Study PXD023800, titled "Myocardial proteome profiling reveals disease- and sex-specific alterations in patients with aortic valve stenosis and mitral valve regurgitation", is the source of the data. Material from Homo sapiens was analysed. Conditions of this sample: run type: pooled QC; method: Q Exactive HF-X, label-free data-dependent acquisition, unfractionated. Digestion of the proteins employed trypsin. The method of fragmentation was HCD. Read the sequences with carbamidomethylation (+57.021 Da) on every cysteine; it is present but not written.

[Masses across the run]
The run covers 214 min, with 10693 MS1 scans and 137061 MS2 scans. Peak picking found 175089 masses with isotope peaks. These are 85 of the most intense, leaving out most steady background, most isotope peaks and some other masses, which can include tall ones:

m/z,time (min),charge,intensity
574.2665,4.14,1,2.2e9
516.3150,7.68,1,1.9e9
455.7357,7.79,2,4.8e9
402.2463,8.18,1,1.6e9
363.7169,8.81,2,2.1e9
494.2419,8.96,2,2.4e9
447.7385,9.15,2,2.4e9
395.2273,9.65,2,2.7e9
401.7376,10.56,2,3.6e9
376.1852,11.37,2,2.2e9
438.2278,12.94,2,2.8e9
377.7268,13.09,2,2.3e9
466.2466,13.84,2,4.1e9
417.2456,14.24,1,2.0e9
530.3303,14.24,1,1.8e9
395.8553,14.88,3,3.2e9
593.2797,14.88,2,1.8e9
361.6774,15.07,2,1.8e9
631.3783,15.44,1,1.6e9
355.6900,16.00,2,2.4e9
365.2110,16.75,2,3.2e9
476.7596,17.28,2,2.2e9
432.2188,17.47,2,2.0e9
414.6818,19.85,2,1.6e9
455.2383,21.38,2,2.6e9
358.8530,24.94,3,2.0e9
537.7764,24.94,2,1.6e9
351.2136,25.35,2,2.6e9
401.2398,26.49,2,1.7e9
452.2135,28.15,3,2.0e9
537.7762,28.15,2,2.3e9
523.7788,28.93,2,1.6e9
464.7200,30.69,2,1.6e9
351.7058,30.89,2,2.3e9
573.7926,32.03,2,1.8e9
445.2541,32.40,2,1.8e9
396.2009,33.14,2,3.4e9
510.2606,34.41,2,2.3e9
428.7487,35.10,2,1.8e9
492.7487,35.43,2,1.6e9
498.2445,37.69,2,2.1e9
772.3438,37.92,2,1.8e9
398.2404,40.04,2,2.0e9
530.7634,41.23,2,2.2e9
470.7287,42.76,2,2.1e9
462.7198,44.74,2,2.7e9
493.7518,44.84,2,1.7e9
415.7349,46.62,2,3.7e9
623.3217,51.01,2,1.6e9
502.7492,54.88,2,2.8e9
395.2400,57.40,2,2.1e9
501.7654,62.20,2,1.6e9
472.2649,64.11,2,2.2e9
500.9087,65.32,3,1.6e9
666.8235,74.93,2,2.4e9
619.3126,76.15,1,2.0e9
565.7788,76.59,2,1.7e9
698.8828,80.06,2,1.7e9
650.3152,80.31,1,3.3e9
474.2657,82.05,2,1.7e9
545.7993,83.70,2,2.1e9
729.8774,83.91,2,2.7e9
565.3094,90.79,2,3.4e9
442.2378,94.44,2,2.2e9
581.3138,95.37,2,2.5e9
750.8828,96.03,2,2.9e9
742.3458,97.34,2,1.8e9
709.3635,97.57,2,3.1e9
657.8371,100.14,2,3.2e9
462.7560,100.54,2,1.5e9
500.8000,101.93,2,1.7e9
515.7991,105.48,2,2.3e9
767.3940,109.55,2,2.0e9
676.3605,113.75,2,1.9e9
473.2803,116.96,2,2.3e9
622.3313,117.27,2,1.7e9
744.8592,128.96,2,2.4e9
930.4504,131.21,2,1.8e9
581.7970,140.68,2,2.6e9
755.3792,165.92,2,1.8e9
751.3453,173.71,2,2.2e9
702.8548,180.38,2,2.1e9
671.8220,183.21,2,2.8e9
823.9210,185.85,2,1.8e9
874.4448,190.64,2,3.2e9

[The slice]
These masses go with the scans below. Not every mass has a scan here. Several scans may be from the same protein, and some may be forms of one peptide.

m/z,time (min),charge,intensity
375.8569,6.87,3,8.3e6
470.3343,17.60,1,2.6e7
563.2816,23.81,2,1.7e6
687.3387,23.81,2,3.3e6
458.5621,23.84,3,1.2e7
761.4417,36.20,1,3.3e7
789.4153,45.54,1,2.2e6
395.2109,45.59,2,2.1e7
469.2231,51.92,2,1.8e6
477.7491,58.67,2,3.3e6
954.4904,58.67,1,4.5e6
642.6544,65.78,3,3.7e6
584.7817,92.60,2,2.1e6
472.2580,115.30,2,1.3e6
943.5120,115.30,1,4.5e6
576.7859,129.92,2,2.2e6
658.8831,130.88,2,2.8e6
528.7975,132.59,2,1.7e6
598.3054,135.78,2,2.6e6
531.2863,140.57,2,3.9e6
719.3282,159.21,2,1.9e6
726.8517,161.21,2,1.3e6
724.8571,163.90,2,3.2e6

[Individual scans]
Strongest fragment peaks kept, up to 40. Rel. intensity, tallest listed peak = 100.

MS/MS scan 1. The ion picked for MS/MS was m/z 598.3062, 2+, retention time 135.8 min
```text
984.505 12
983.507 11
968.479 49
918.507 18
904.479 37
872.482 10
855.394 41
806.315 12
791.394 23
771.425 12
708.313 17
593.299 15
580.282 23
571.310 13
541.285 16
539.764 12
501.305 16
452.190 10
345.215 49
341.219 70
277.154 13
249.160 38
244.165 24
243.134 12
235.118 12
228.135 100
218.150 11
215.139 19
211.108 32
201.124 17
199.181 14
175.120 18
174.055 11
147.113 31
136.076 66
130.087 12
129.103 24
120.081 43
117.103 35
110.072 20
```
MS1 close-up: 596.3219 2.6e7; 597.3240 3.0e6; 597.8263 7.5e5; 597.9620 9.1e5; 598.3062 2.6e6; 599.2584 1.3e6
Match: VQIFDLM[Oxidation]DAK
Conf.: near certain
Runners-up: none found
Source protein: Serine/threonine-protein kinase Nek7 (NEK7, Q8TDX7)
Annotated peaks:
  228.14 b2
  341.22 b3
  968.48 y8
  120.08 Imm-F
  855.39 y7
  904.48 y8-64
  211.11 b2-17
  147.11 y1
  129.10 y1-18
  791.39 y7-64
  201.12 y2-17
  593.30 y5
  539.76 y9-18^2
  130.09 y1-17
  218.15 y2

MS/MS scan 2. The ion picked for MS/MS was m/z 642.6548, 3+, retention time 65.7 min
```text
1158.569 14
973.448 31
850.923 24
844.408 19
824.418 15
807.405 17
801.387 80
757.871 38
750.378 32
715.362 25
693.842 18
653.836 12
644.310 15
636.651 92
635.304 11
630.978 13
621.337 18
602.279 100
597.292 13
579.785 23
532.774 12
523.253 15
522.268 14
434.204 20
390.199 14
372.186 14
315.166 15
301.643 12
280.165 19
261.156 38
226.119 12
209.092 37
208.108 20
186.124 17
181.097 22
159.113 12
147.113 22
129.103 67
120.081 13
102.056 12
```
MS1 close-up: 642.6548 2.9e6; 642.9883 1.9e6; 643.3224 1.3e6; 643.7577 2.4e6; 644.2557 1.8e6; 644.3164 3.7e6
Match: QPVSGAVEGKEELPDENK
Conf.: near certain
Runners-up: none found
Source protein: Caveolae-associated protein 2 (CAVIN2, O95810)
Annotated peaks:
  602.28 y5
  636.65 p-18^3
  801.39 y15^2
  129.10 y1-18
  757.87 y14^2
  261.16 y2
  209.09 b2-17
  750.38 b8-18
  973.45 y8
  715.36 y6
  850.92 y16^2
  579.79 y10^2
  147.11 y1
  208.11 b2-18
  844.41 y7
  621.34 b7-18
  693.84 y12^2
  186.12 GK internal
  807.41 b9-18
  644.31 y11^2
  523.25 b6-17
  315.17 EGK internal
  372.19 y3-18
  390.20 y3
  1158.57 y10
  522.27 b6-18
  597.29 b12-18^2
  653.84 b13-18^2
  301.64 y5^2
  102.06 Imm-E
  532.77 b11-18^2
  226.12 b2
  635.30 y11-18^2

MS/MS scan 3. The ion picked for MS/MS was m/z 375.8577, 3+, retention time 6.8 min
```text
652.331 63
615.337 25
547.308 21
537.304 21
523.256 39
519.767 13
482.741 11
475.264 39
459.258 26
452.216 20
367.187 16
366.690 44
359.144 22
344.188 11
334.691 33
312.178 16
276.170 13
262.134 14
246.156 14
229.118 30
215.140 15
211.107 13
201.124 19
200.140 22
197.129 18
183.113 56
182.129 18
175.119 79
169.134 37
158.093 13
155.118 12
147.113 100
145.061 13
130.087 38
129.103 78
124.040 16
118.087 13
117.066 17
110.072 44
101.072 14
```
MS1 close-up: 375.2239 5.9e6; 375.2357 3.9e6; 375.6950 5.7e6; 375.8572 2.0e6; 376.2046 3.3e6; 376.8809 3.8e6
Match: SGQTHGFVHR
Conf.: near certain
Runners-up: none found
Source protein: Carboxymethylenebutenolidase homolog (CMBL, Q96DG6)
Annotated peaks:
  175.12 y1
  110.07 Imm-H
  615.34 y5
  117.07 a2
  312.18 y2
  101.07 Imm-Q
  519.77 y9^2
  145.06 b2
  158.09 y1-17
  482.74 y8-17^2

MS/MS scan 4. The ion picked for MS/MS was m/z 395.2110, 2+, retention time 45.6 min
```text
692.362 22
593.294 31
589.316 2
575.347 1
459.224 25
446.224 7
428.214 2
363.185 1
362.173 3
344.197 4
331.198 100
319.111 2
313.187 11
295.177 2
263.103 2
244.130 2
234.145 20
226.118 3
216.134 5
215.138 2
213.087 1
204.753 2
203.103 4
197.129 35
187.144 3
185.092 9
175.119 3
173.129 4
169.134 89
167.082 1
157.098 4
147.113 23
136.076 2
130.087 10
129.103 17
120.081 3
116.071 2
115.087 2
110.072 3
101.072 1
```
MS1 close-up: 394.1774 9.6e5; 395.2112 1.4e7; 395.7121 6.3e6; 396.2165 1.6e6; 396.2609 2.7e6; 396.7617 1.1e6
Match: PVFDPSK
Conf.: very likely
Runners-up: none found
Annotated peaks:
  331.20 y3
  169.13 a2
  197.13 b2
  593.29 y5
  459.22 b4
  147.11 y1
  692.36 y6
  234.15 y2
  129.10 y1-18
  313.19 y3-18
  130.09 y1-17
  185.09 PS internal
  446.22 y4
  216.13 y2-18
  344.20 b3
  157.10 PS-28 internal
  362.17 VFD internal
  120.08 Imm-F
  263.10 FD internal
  428.21 y4-18
  167.08 PS-18 internal
  213.09 DP internal

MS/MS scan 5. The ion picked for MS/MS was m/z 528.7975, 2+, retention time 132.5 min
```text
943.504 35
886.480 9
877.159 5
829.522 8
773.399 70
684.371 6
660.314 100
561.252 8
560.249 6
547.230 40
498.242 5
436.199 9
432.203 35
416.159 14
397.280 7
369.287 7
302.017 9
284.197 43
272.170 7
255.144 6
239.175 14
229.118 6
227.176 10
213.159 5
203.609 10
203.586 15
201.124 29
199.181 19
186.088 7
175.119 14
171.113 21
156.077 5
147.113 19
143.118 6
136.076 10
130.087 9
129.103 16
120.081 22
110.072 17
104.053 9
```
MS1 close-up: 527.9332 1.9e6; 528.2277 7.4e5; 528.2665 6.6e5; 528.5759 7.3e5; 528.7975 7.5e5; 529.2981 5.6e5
Match: LGLLLDCPR
Conf.: near certain
Runners-up: none found
Source protein: Kelch-like protein 41 (KLHL41, O60662)
Annotated peaks:
  660.31 y5
  773.40 y6
  284.20 b3
  547.23 y4
  432.20 y3
  943.50 y8
  201.12 LD-28 internal
  171.11 b2
  199.18 LL-28 internal
  175.12 y1
  227.18 LL internal
  886.48 y7
  397.28 b4
  369.29 a4
  272.17 y2
  255.14 y2-17
  229.12 LD internal
  143.12 a2

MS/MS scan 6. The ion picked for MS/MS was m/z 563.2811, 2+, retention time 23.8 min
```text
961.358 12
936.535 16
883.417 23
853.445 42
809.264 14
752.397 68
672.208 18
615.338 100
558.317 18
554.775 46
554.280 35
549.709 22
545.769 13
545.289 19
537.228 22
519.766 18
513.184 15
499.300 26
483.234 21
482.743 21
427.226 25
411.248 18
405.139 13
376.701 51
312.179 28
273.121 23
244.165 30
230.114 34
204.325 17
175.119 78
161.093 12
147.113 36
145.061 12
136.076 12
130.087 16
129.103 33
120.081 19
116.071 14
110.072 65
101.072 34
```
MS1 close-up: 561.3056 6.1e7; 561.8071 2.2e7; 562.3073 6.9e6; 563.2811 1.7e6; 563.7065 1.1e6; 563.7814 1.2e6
The same neutral mass as scan 3, at another charge, but 17 min later. The peaks in common include scan 3's b2, y1, y2, y5 and y9^2.
Match: SGQTHGFVHR
Conf.: near certain
Runners-up: none found
Source protein: Carboxymethylenebutenolidase homolog (CMBL, Q96DG6)
Annotated peaks:
  615.34 y5
  175.12 y1
  752.40 y6
  110.07 Imm-H
  376.70 y6^2
  554.78 p-17^2
  853.45 y7
  554.28 p-18^2
  230.11 QT internal
  101.07 Imm-Q
  312.18 y2
  427.23 y7^2
  273.12 b3
  482.74 y8-17^2
  120.08 Imm-F
  411.25 y3
  558.32 y4
  519.77 y9^2
  145.06 b2

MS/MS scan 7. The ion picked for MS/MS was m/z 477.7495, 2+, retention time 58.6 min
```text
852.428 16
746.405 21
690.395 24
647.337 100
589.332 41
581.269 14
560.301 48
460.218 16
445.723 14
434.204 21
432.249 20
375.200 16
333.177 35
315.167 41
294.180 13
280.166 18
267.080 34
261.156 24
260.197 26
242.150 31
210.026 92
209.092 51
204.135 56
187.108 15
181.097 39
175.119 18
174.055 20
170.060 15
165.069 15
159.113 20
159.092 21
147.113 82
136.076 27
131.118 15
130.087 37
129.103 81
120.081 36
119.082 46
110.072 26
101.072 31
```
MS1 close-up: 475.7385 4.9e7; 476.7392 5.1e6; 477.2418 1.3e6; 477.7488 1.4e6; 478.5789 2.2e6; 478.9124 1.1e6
Match: [Gln->pyro-Glu]-QPVSGAVEGK
Conf.: near certain
Runners-up: none found
Source protein: Caveolae-associated protein 2 (CAVIN2, O95810)
Annotated peaks:
  647.34 y7
  147.11 y1
  129.10 y1-18
  204.14 y2
  209.09 b2
  560.30 y6
  315.17 y3-18
  181.10 a2
  130.09 y1-17
  333.18 y3
  101.07 Imm-Q
  434.20 b5-18
  746.41 y8
  432.25 y4
  280.17 a3
  187.11 y2-17

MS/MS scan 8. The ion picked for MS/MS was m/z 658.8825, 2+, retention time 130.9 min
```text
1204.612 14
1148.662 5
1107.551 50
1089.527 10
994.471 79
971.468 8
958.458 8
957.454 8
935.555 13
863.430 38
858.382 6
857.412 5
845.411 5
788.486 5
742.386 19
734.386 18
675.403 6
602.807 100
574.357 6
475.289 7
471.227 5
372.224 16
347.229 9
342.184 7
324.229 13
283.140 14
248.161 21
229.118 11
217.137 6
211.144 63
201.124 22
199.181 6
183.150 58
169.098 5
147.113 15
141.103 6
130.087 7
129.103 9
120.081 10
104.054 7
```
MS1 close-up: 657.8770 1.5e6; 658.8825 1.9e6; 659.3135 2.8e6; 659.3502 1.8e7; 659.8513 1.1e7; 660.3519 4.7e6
Match: PANVFITATGVVK
Conf.: very likely
Runners-up: none found
Source protein: Serine/threonine-protein kinase Nek7 (NEK7, Q8TDX7) (or a close relative)
Annotated peaks:
  147.11 y1
  283.14 b3
  935.56 y9
  120.08 Imm-F
  129.10 y1-18
  130.09 y1-17
  574.36 y6
  141.10 a2
  675.40 y7
  169.10 b2
  1148.66 y11
  788.49 y8

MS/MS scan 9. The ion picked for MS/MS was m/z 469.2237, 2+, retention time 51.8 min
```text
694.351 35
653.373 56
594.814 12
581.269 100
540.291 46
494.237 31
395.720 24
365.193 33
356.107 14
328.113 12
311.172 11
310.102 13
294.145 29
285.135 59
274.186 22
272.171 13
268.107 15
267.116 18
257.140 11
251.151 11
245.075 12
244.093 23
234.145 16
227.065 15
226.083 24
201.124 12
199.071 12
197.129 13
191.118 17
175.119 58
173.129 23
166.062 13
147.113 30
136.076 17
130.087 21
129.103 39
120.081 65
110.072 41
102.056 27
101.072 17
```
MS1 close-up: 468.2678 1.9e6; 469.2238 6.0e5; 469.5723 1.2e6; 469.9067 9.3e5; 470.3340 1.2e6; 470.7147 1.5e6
Match: ENISEW[Trp->Kynurenin]R
Conf.: very likely
Runners-up: none found
Source protein: Ribose-phosphate pyrophosphokinase 1 (PRPS1, P60891)
Annotated peaks:
  581.27 y4
  175.12 y1
  694.35 y5
  365.19 y2
  494.24 y3
  102.06 a1
  226.08 b2-18
  244.09 b2
  227.07 b2-17

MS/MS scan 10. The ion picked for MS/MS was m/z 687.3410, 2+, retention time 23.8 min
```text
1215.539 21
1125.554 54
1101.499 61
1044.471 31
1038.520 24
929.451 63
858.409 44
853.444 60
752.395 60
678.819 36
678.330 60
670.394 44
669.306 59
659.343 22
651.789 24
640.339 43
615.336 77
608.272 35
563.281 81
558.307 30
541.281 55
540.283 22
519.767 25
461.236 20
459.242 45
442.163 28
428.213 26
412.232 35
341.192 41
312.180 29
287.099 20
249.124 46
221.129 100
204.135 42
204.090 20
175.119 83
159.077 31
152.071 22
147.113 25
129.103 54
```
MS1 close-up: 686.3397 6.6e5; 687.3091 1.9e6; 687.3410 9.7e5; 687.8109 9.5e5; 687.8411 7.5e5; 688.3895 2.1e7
Compared with scan 3, this peptide measures about 248.12 Da heavier. The peaks in common include that scan's y1, y2, y5 and y9^2.
Match: TFSGQTHGFVHR
Conf.: near certain
Runners-up: none found
Source protein: Carboxymethylenebutenolidase homolog (CMBL, Q96DG6)
Annotated peaks:
  221.13 a2
  175.12 y1
  563.28 y10^2
  615.34 y5
  752.40 y6
  678.33 p-18^2
  853.44 y7
  1125.55 y10
  249.12 b2
  678.82 p-17^2
  312.18 y2
  519.77 y9^2
  1038.52 y9

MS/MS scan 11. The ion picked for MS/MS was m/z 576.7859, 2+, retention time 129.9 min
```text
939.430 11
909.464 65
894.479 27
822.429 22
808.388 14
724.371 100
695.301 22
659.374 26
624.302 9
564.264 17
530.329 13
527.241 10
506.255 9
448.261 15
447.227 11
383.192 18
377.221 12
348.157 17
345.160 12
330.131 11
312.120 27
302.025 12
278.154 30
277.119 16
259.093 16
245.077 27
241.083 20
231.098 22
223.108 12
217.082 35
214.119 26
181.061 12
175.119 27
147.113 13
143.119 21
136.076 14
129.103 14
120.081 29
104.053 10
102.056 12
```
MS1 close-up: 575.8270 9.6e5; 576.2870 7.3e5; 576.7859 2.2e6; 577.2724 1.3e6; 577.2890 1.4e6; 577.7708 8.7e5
Match: EEAVFEAVMK
Conf.: near certain
Runners-up: none found
Source protein: Kelch-like protein 41 (KLHL41, O60662)
Annotated peaks:
  724.37 y6
  278.15 y2
  120.08 Imm-F
  312.12 b3-18
  894.48 y8
  231.10 a2
  241.08 b2-18
  348.16 FEA internal
  259.09 b2
  277.12 FE internal
  448.26 y4
  129.10 y1-18
  147.11 y1
  377.22 y3
  102.06 a1
  330.13 b3
  447.23 EAVF internal
  104.05 Imm-M

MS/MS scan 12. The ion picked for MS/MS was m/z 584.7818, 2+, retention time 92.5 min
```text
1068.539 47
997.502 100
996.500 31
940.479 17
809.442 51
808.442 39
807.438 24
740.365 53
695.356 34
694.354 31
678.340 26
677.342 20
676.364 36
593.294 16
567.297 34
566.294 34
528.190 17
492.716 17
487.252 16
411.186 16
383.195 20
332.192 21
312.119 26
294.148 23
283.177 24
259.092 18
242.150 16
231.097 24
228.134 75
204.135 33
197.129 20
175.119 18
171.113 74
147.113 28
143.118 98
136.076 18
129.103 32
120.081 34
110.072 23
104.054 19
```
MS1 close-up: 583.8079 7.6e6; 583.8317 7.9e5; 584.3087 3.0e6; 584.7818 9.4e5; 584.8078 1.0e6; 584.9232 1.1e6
Relative to scan 11, this peptide measures about 15.99 Da heavier. The peaks in common include that scan's b2 and y1. Moved by the same mass: that scan's y2 to 294.15, y6 to 740.37.
Match: EEAVFEAVM[Oxidation]K
Conf.: near certain
Runners-up: none found
Source protein: Kelch-like protein 41 (KLHL41, O60662)
Annotated peaks:
  740.37 y6
  676.36 y6-64
  120.08 Imm-F
  129.10 y1-18
  147.11 y1
  312.12 b3-18
  231.10 a2
  294.15 y2
  104.05 Imm-M
  259.09 b2
  593.29 y5
  411.19 b4-18
Another precursor seems to contribute: VAGMLQSFQGK/2 at m/z 583.31, with b2 171.11, y2 204.14, b3 228.13, y3 332.19, y5 566.29, y6 694.35, y7 807.44

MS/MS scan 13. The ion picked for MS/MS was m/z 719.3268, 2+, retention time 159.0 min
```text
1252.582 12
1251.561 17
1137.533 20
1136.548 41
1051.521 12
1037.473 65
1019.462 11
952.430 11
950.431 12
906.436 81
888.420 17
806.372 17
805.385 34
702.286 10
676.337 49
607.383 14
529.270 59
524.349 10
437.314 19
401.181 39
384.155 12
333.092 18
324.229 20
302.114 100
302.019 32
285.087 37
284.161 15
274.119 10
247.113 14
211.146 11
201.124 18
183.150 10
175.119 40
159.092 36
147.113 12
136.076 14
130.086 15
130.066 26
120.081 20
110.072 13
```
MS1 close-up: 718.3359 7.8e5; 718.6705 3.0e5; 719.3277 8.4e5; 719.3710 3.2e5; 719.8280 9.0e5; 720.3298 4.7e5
Match: WDVMTEFPQER
Conf.: near certain
Runners-up: none found
Source protein: Kelch-like protein 41 (KLHL41, O60662)
Annotated peaks:
  302.11 b2
  906.44 y7
  1037.47 y8
  529.27 y4
  676.34 y5
  1136.55 y9
  175.12 y1
  401.18 b3
  159.09 Imm-W
  805.39 y6
  120.08 Imm-F
  888.42 y7-18
  1251.56 y10
  1019.46 y8-18
  274.12 a2

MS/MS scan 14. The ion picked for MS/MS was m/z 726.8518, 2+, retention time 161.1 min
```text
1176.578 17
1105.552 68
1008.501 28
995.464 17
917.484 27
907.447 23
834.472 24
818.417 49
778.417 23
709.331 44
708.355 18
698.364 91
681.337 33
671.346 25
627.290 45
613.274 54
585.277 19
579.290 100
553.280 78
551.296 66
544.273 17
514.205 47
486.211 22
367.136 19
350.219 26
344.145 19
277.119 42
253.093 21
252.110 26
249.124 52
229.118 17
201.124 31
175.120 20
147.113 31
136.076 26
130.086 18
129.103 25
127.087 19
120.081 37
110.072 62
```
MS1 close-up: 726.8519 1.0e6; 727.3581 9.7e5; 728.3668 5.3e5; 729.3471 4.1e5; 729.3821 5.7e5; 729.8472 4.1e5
Match: EFAPTEVNDIW[Trp->Kynurenin]K
Conf.: likely
Runners-up: none found
Source protein: Kelch-like protein 41 (KLHL41, O60662), if the peptide is right
Annotated peaks:
  553.28 y9^2
  1105.55 y9
  249.12 a2
  277.12 b2
  120.08 Imm-F
  147.11 y1
  1008.50 y8
  129.10 y1-18
  907.45 y7
  778.42 y6
  130.09 y1-17
  544.27 y9-18^2
  1176.58 y10

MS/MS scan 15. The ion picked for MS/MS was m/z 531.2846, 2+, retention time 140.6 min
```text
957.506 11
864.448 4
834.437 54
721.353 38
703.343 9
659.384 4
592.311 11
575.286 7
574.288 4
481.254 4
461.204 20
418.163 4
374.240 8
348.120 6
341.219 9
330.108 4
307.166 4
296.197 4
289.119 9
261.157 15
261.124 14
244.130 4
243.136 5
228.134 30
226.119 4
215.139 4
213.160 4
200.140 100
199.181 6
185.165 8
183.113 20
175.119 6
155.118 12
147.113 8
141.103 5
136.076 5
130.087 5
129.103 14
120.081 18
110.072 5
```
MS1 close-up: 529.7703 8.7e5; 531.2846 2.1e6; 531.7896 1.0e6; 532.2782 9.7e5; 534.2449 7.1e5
Match: NLIEW[Dioxidation]LNK
Conf.: very likely
Runners-up: none found
Source protein: Carboxymethylenebutenolidase homolog (CMBL, Q96DG6)
Annotated peaks:
  200.14 a2
  834.44 y6
  721.35 y5
  228.13 b2
  461.20 IEW[Dioxidation] internal
  261.16 y2
  129.10 y1-18
  592.31 y4
  703.34 y5-18
  341.22 b3
  147.11 y1
  374.24 y3
  575.29 y4-17
  348.12 EW[Dioxidation] internal
  130.09 y1-17
  243.14 IE internal
  330.11 EW[Dioxidation]-18 internal
  574.29 LIEW[Dioxidation] internal
  244.13 y2-17
  215.14 IE-28 internal

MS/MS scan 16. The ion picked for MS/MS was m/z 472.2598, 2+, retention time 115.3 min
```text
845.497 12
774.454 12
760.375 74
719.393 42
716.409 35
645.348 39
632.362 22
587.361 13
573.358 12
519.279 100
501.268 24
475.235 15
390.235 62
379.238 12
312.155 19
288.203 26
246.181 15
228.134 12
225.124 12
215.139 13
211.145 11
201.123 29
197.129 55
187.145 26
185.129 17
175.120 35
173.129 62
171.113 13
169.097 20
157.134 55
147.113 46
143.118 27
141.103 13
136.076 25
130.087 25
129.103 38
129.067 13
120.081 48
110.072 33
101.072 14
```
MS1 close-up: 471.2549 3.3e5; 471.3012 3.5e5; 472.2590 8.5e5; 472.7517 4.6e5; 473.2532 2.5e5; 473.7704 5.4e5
Match: [Gln->pyro-Glu]-QISLEGSVK
Conf.: near certain
Runners-up: none found
Source protein: Caveolae-associated protein 2 (CAVIN2, O95810)
Annotated peaks:
  519.28 y5
  390.24 y4
  197.13 a2
  147.11 y1
  719.39 y7
  129.10 y1-18
  130.09 y1-17
  501.27 y5-18
  632.36 y6
  312.16 b3
  246.18 y2
  101.07 Imm-Q
  225.12 b2

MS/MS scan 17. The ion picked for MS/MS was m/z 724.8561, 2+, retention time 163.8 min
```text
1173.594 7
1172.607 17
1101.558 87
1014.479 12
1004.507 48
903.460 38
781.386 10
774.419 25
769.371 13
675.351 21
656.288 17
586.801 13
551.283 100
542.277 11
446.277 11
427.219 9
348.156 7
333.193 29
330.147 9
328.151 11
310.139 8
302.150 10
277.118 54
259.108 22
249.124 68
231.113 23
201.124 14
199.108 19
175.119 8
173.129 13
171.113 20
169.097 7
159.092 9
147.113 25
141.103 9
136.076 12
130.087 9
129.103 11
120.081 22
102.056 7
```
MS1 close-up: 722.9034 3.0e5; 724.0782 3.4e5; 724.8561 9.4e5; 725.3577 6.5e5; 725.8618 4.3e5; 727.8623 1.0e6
Match: EFAPTEVNDIWK
Conf.: near certain
Runners-up: none found
Source protein: Kelch-like protein 41 (KLHL41, O60662)
Annotated peaks:
  551.28 y9^2
  1101.56 y9
  249.12 a2
  277.12 b2
  1004.51 y8
  903.46 y7
  333.19 y2
  147.11 y1
  774.42 y6
  259.11 b2-18
  120.08 Imm-F
  675.35 y5
  171.11 PT-28 internal
  199.11 PT internal
  1172.61 y10
  656.29 PTEVND internal
  586.80 y10^2
  328.15 PTE internal
  129.10 y1-18
  542.28 y9-18^2
  446.28 y3
  159.09 Imm-W
  141.10 AP-28 internal
  130.09 y1-17
  427.22 PTEV internal
  330.15 b3-18
  310.14 PTE-18 internal
  348.16 b3
  102.06 a1
  169.10 AP internal

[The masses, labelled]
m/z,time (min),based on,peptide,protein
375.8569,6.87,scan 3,SGQTHGFVHR,CMBL
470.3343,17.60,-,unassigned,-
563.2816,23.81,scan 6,SGQTHGFVHR,CMBL
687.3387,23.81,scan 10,TFSGQTHGFVHR,CMBL
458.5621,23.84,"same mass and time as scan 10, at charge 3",TFSGQTHGFVHR,CMBL
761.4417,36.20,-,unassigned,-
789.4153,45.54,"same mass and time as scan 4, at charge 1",PVFDPSK,-
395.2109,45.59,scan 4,PVFDPSK,-
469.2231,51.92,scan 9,ENISEW[Trp->Kynurenin]R,PRPS1
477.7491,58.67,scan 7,[Gln->pyro-Glu]-QPVSGAVEGK,CAVIN2
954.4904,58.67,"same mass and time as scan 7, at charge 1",[Gln->pyro-Glu]-QPVSGAVEGK,CAVIN2
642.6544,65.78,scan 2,QPVSGAVEGKEELPDENK,CAVIN2
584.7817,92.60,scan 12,EEAVFEAVM[Oxidation]K,KLHL41
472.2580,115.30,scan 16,[Gln->pyro-Glu]-QISLEGSVK,CAVIN2
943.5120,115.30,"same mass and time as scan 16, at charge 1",[Gln->pyro-Glu]-QISLEGSVK,CAVIN2
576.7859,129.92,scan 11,EEAVFEAVMK,KLHL41
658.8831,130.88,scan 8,PANVFITATGVVK,NEK7 (or a close relative)
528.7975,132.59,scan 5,LGLLLDCPR,KLHL41
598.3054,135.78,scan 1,VQIFDLM[Oxidation]DAK,NEK7
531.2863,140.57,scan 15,NLIEW[Dioxidation]LNK,CMBL
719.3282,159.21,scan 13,WDVMTEFPQER,KLHL41
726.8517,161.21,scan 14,EFAPTEVNDIW[Trp->Kynurenin]K (uncertain),"KLHL41, if the peptide is right"
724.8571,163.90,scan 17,EFAPTEVNDIWK,KLHL41

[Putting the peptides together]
- Scans 1 and 8: 2 peptides of Serine/threonine-protein kinase Nek7 (NEK7, Q8TDX7). These scans cover residues 65-74 and 164-176 of its 302 residues. 1 of the peptides could also come from a close relative.
- Scans 2, 7 and 16: 3 peptides of Caveolae-associated protein 2 (CAVIN2, O95810). These scans cover residues 83-91 and 174-191 of its 425 residues.
- Scans 3, 6, 10 and 15: 3 peptides of Carboxymethylenebutenolidase homolog (CMBL, Q96DG6). These scans cover residues 206-217 and 236-243 of its 245 residues.
- Scans 5, 11, 12, 13 and 17: 4 peptides of Kelch-like protein 41 (KLHL41, O60662). These scans cover residues 141-149, 193-202, 522-532 and 559-570 of its 606 residues. Scan 14 may belong here too.